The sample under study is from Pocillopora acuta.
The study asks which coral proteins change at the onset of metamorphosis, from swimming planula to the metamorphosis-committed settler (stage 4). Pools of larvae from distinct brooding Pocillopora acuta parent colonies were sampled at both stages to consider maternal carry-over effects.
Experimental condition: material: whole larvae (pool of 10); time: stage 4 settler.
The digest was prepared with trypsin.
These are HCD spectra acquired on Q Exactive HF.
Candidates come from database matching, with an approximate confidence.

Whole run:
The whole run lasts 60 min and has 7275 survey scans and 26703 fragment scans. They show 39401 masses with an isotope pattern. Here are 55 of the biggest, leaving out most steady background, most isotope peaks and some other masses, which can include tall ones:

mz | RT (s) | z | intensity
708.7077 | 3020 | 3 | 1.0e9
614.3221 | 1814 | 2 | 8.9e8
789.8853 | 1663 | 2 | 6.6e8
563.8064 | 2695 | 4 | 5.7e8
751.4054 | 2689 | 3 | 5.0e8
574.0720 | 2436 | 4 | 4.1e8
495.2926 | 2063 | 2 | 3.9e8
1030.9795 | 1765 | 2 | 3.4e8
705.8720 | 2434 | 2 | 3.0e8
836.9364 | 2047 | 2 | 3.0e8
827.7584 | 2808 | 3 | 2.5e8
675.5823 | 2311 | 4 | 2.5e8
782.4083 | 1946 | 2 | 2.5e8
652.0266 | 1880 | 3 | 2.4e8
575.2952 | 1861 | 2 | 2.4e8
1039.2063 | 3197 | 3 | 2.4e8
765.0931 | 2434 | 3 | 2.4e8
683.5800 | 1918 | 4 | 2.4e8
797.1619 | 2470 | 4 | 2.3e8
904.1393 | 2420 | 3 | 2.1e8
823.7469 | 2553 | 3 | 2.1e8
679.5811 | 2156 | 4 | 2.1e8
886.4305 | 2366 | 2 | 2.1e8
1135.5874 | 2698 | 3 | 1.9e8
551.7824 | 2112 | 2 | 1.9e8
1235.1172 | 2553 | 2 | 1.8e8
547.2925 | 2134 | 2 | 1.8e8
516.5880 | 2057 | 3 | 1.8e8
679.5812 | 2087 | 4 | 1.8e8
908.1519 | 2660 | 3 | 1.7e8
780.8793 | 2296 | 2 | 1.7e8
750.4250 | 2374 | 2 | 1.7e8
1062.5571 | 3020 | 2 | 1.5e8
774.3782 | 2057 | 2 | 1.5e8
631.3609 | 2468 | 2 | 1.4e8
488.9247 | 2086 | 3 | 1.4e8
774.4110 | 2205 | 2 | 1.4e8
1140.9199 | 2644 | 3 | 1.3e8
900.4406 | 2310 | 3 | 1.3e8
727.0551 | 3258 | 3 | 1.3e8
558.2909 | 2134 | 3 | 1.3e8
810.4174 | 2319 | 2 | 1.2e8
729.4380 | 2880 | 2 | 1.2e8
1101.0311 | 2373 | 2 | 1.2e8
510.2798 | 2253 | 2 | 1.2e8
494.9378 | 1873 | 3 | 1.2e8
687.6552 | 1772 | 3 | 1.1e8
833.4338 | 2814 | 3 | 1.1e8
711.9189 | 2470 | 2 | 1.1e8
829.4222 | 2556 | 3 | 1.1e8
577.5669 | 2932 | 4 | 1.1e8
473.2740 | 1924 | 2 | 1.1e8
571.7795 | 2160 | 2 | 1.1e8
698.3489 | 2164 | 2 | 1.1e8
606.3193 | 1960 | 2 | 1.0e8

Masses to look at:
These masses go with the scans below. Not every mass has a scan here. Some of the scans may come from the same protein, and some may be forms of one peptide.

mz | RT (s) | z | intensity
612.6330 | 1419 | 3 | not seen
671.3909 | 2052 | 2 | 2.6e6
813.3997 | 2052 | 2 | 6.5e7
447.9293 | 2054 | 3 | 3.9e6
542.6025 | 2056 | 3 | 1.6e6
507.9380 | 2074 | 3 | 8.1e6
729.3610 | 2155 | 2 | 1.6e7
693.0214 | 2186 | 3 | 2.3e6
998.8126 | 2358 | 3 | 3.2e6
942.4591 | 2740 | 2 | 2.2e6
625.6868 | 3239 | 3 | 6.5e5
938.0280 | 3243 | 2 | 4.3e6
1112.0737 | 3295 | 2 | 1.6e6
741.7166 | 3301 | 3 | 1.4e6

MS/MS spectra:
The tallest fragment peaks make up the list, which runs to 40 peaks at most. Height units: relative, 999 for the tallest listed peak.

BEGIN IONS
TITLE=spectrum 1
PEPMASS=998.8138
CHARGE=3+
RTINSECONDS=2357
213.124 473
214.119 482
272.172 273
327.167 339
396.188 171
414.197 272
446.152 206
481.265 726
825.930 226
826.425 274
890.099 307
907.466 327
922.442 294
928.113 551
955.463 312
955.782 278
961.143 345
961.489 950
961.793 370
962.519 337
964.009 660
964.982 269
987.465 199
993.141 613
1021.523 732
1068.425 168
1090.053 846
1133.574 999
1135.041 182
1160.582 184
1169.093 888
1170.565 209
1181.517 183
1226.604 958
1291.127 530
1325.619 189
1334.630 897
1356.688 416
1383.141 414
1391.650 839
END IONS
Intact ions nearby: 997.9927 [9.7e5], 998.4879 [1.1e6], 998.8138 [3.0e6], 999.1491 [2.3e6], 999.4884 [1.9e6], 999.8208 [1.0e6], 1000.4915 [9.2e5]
Sequence: [Acetyl]-AVNSEDASHDLYAVQLYDQEYLRPR
Estimated confidence: secure, 99%
Matched peaks: b2 213.12, VN internal 214.12, y2 272.17, b3 327.17, b4-H2O 396.19, b4 414.20, NSED internal 446.15, y7^2 481.27, y13^2 825.93, y13^2 iso1 826.43, y22^3 890.10, y14^2 907.47, y23^3 928.11, y15^2 964.01, precursor-NH3^3 993.14, y16^2 1021.52, b10 1068.43, y17^2 1090.05, y18^2 1133.57, y19-NH3^2 1160.58, y19^2 1169.09, b11 1181.52, y20^2 1226.60, y21^2 1291.13, y22-H2O^2 1325.62, y22^2 1334.63, y23-NH3^2 1383.14, y23^2 1391.65

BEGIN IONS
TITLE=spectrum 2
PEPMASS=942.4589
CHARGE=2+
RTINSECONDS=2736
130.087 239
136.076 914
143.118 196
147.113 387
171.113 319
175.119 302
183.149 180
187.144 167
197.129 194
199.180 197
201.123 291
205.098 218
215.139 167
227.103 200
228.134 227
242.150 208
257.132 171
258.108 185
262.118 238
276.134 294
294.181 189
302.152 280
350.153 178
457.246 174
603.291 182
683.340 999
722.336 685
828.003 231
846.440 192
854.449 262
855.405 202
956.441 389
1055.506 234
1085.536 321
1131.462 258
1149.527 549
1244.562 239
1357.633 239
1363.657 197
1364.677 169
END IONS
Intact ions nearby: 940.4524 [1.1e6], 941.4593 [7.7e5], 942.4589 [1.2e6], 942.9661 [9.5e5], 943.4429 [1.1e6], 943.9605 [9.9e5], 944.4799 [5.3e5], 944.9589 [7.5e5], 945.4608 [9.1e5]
Sequence: EGAIGVILYMDPEDYAK
Estimated confidence: probable, 90%
Matched peaks: y1-NH3 130.09, imm(Y) 136.08, y1 147.11, y2-NH3 201.12, GAI internal 242.15, b3 258.11, y6 722.34, y9 1131.46, y11 1357.63

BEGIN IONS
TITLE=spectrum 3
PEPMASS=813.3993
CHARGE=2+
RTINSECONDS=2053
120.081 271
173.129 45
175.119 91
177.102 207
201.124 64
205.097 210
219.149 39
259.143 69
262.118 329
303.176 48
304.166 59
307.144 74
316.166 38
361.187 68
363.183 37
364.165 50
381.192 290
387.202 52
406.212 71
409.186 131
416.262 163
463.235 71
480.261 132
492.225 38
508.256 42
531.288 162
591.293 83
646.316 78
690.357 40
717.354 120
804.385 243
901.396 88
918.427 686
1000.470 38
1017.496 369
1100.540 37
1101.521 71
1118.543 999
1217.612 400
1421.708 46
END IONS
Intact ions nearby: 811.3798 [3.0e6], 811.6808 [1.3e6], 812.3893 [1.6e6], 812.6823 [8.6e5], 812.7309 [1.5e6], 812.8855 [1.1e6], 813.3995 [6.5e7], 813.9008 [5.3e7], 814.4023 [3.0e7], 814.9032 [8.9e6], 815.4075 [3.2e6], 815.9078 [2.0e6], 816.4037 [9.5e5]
Sequence: GFGFVTVNSADDIQR
Estimated confidence: secure, 99%
Matched peaks: imm(F) 120.08, VT-CO internal 173.13, y1 175.12, a2 177.10, VT internal 201.12, b2 205.10, b3 262.12, y2 303.18, GFV internal 304.17, a4 381.19, b4 409.19, y3 416.26, a5 480.26, b5 508.26, y4 531.29, b6-H2O 591.29, y5 646.32, b7-H2O 690.36, y6 717.35, y7 804.39, y8-NH3 901.40, y8 918.43, y9-NH3 1000.47, y9 1017.50, y10-H2O 1100.54, y10-NH3 1101.52, y10 1118.54, y11 1217.61, y13 1421.71

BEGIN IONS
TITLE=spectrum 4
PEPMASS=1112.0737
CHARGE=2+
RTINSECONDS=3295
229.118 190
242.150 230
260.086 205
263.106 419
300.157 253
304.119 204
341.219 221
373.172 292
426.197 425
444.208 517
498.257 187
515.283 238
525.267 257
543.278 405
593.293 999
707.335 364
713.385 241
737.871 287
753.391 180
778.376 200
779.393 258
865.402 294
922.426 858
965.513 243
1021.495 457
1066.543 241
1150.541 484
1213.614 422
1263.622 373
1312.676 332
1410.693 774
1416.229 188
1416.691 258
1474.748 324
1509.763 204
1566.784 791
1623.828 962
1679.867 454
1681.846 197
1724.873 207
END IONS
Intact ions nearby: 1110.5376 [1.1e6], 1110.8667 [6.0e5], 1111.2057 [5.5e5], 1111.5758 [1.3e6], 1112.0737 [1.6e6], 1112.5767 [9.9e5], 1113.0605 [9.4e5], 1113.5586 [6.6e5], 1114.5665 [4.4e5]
Sequence: SDGLAVLGVFLEVGSANPAYDK picked at isotope +1
Estimated confidence: secure, 99%
Matched peaks: EV internal 229.12, GLA internal 242.15, b3 260.09, GLAV internal 341.22, b4 373.17, b5-H2O 426.20, b5 444.21, a6 515.28, b6-H2O 525.27, b6 543.28, y5 593.29, y6 707.34, b8 713.39, y7 778.38, y8 865.40, y9 922.43, y10 1021.50, y11 1150.54, y12 1263.62, y13 1410.69, y14 1509.76, y15 1566.78, y16 1679.87

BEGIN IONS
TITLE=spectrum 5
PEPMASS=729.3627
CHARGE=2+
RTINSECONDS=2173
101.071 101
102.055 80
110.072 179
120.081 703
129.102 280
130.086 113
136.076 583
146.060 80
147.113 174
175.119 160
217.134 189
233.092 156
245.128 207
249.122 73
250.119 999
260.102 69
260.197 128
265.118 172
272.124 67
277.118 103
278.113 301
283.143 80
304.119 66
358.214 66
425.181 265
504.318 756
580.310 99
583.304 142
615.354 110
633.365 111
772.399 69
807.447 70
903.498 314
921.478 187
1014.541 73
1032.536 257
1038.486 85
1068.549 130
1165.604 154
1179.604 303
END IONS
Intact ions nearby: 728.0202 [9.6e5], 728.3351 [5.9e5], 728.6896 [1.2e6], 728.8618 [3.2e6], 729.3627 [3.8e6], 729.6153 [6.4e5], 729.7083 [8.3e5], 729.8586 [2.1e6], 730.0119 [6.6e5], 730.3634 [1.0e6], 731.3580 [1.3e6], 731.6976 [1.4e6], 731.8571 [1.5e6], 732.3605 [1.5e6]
Sequence: EYPFNNLYLER
Estimated confidence: probable, 90%
Matched peaks: a1 102.06, imm(F) 120.08, imm(Y) 136.08, y1 175.12, a2 265.12, y4 580.31, y9^2 583.30, y7 921.48, y8 1068.55, y9 1165.60
Looks chimeric with: NYFEGNVEPFIK, 2+, precursor 728.86. Ions: y1 147.11, y2 260.20, b2 278.11, b3 425.18, y4 504.32, y5 633.37, y8 903.50, y9 1032.54, y10 1179.60

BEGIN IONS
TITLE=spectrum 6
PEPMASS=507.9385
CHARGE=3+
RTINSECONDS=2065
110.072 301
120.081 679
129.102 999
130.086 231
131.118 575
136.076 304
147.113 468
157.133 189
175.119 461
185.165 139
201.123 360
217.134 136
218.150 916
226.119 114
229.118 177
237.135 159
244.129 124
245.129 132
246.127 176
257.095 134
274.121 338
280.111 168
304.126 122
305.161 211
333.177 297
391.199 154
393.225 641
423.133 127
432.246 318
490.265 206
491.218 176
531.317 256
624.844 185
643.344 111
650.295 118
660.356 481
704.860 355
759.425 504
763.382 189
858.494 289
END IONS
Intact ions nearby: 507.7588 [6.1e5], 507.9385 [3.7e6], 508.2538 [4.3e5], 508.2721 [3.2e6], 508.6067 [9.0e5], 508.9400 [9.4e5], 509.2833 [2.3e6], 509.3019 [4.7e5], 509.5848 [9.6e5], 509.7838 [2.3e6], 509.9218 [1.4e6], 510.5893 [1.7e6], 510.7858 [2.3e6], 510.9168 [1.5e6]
Sequence: IC[Carbamidomethyl]FDKVVEVVDAK
Estimated confidence: secure, 99%
Matched peaks: imm(F) 120.08, y1-H2O 129.10, y1-NH3 130.09, y1 147.11, y2-NH3 201.12, y2 218.15, VE internal 229.12, DK internal 244.13, a2 246.13, b2 274.12, y3 333.18, FDK internal 391.20, C[Carbamidomethyl]FD internal 423.13, y4 432.25, FDKV internal 490.27, y5 531.32, y11^2 624.84, y6 660.36, y12^2 704.86, y7 759.43, b6 763.38, y8 858.49

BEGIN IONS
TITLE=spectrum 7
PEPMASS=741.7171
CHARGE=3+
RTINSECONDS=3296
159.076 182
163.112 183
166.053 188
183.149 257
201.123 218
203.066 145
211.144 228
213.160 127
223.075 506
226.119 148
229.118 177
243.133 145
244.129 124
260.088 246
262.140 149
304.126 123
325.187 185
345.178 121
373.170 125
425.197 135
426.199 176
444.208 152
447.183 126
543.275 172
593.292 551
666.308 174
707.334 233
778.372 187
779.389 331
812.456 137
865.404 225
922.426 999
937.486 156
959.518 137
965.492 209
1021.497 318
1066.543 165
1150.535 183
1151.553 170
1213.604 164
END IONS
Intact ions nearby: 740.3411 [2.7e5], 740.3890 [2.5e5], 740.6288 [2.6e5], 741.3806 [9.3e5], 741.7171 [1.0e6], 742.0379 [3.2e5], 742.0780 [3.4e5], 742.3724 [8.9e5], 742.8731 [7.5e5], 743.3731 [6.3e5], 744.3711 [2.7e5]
Sequence: SDGLAVLGVFLEVGSANPAYDK picked at isotope +1
Estimated confidence: secure, 99%
Matched peaks: SA internal 159.08, EV-CO internal 201.12, b2 203.07, VL internal 213.16, EV internal 229.12, LE internal 243.13, y2-H2O 244.13, b3 260.09, y2 262.14, a4 345.18, b4 373.17, b5-H2O 426.20, b5 444.21, b6 543.28, y5 593.29, y6 707.33, y7 778.37, b9 812.46, y8 865.40, y9 922.43, b10 959.52, y10 1021.50, y11 1150.54

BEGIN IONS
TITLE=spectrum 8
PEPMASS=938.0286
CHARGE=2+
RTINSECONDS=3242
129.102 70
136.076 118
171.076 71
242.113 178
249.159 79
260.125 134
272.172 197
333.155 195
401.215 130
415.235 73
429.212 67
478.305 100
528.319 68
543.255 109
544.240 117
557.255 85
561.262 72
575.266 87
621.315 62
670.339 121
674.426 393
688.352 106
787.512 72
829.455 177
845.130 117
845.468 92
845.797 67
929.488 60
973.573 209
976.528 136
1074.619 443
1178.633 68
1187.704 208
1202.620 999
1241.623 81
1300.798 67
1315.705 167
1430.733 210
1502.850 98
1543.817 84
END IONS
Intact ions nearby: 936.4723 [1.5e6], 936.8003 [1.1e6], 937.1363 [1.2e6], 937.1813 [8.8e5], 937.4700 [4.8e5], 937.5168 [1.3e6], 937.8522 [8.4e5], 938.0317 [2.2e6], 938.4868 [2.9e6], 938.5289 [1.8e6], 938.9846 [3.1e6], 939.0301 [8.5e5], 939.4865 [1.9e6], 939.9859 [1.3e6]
Sequence: TSALSDLITGEIPVFALK
Estimated confidence: secure, 99%
Matched peaks: y1-H2O 129.10, b2-H2O 171.08, b3-H2O 242.11, b3 260.13, PVFA internal 415.24, y4 478.31, PVFAL internal 528.32, b6-H2O 557.26, b6 575.27, b7-H2O 670.34, y6 674.43, b7 688.35, y7 787.51, y9 973.57, y10 1074.62, y11 1187.70, y12 1300.80, y14 1502.85
Looks chimeric with: QGFIDLPEFPFALEPR, 2+, precursor 938.48. Ions: y2 272.17, b3 333.16, y3 401.22, y7 829.46, y8 976.53, y10 1202.62, y11 1315.71, y12 1430.73, y13 1543.82

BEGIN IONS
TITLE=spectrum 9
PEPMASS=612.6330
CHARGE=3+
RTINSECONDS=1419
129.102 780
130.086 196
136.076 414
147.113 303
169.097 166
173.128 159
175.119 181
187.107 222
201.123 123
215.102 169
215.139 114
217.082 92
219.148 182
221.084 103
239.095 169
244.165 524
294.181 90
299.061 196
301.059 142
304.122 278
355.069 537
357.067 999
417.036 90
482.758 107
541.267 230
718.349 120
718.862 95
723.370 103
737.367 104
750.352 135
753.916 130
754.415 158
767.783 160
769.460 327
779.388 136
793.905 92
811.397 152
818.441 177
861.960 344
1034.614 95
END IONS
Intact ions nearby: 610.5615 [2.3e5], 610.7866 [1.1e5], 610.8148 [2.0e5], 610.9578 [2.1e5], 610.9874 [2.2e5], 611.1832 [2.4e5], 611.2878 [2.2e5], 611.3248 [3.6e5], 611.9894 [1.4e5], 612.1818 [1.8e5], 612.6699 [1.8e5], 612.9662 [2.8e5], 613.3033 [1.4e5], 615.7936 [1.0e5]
Sequence: VDPNM[Oxidation]LADNKEYSVPK
Estimated confidence: probable, 90%
Matched peaks: y1-H2O 129.10, y1-NH3 130.09, imm(Y) 136.08, y1 147.11, a2 187.11, b2 215.10, y2 244.17, y8^2 482.76, y14^3 541.27, y14^2 811.40

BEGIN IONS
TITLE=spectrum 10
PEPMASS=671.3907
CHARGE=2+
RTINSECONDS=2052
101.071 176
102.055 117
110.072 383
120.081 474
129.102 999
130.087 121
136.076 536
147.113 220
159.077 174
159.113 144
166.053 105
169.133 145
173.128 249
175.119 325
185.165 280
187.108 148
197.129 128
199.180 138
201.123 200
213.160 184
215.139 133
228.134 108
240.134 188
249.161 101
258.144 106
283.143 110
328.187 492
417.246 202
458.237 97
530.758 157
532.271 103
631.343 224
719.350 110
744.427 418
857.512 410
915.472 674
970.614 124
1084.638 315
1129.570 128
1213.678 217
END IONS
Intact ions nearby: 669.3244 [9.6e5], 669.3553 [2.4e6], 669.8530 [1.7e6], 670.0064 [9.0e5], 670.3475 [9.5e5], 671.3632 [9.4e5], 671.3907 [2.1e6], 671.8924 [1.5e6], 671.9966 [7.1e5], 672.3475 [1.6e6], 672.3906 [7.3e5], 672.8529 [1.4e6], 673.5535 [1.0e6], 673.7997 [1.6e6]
Sequence: KENLLLVDLER
Estimated confidence: secure, 99%
Matched peaks: imm(E) 102.06, y1 175.12, b2-H2O 240.13, b2 258.14, LVD internal 328.19, y3 417.25, y4 532.27, y5 631.34, y6 744.43, y7 857.51, y9 1084.64, y10 1213.68

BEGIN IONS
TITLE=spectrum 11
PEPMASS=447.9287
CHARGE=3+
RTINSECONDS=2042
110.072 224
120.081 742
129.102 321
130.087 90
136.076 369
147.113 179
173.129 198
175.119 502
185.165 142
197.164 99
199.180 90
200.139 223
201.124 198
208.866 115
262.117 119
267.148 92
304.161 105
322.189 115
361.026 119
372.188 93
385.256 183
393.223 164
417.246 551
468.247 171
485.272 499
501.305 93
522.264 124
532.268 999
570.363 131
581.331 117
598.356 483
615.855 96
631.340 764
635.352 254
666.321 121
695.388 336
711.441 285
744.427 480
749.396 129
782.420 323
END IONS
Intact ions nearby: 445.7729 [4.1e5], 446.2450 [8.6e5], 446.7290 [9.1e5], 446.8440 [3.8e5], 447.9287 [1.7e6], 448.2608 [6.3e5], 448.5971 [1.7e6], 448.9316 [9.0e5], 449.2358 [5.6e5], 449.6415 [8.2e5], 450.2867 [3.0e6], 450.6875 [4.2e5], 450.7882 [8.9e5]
The same neutral mass as scan 10, at another charge and at about the same time. Recurring here: that scan's y1, y3, y4, y5 and y6.
Sequence: KENLLLVDLER
Estimated confidence: secure, 99%
Matched peaks: y1 175.12, y2 304.16, b3 372.19, y3 417.25, b4-NH3 468.25, b4 485.27, y4 532.27, a5 570.36, b5-NH3 581.33, b5 598.36, y5 631.34, b6 711.44, y6 744.43

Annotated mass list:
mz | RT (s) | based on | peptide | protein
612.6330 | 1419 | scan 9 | VDPNM[Oxidation]LADNKEYSVPK | Uncharacterized protein (A0A3M6TVH5)
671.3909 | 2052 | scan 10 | KENLLLVDLER | Uncharacterized protein (A0A3M6TVH5)
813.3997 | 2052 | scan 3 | GFGFVTVNSADDIQR | RRM domain-containing protein (A0AAU9WMA7)
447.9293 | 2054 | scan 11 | KENLLLVDLER | Uncharacterized protein (A0A3M6TVH5)
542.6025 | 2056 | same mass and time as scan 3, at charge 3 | GFGFVTVNSADDIQR | RRM domain-containing protein (A0AAU9WMA7)
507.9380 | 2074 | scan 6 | IC[Carbamidomethyl]FDKVVEVVDAK | RRM domain-containing protein (A0AAU9WMA7)
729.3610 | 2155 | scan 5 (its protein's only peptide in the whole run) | EYPFNNLYLER | NADH dehydrogenase [ubiquinone] 1 beta subcomplex subunit 8, mitochondrial (A0AAU9WQK1) (rests on one peptide)
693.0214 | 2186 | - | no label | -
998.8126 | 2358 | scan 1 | [Acetyl]-AVNSEDASHDLYAVQLYDQEYLRPR | Uncharacterized protein (A0A3M6TVH5)
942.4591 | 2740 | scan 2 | EGAIGVILYMDPEDYAK | Glutamate carboxypeptidase II (A0AAU9WAC8)
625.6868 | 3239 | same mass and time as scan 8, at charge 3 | TSALSDLITGEIPVFALK | Uncharacterized protein (A0A3M6TVH5)
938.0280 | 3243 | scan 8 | TSALSDLITGEIPVFALK | Uncharacterized protein (A0A3M6TVH5)
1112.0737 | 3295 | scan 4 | SDGLAVLGVFLEVGSANPAYDK picked at isotope +1 | Carbonic anhydrase (A0A3M6TK04)
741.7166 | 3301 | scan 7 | SDGLAVLGVFLEVGSANPAYDK picked at isotope +1 | Carbonic anhydrase (A0A3M6TK04)

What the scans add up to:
- Scans 1, 8, 9, 10 and 11: 4 peptides of Uncharacterized protein (pdam_00015710, A0A3M6TVH5, Pocillopora damicornis). These scans cover residues 2-26, 45-60 and 83-111 of its 336 residues.
- Scans 3 and 6: 2 peptides of RRM domain-containing protein (PMEA_00007368, A0AAU9WMA7, Pocillopora meandrina). These scans cover residues 22-34 and 47-61 of its 166 residues.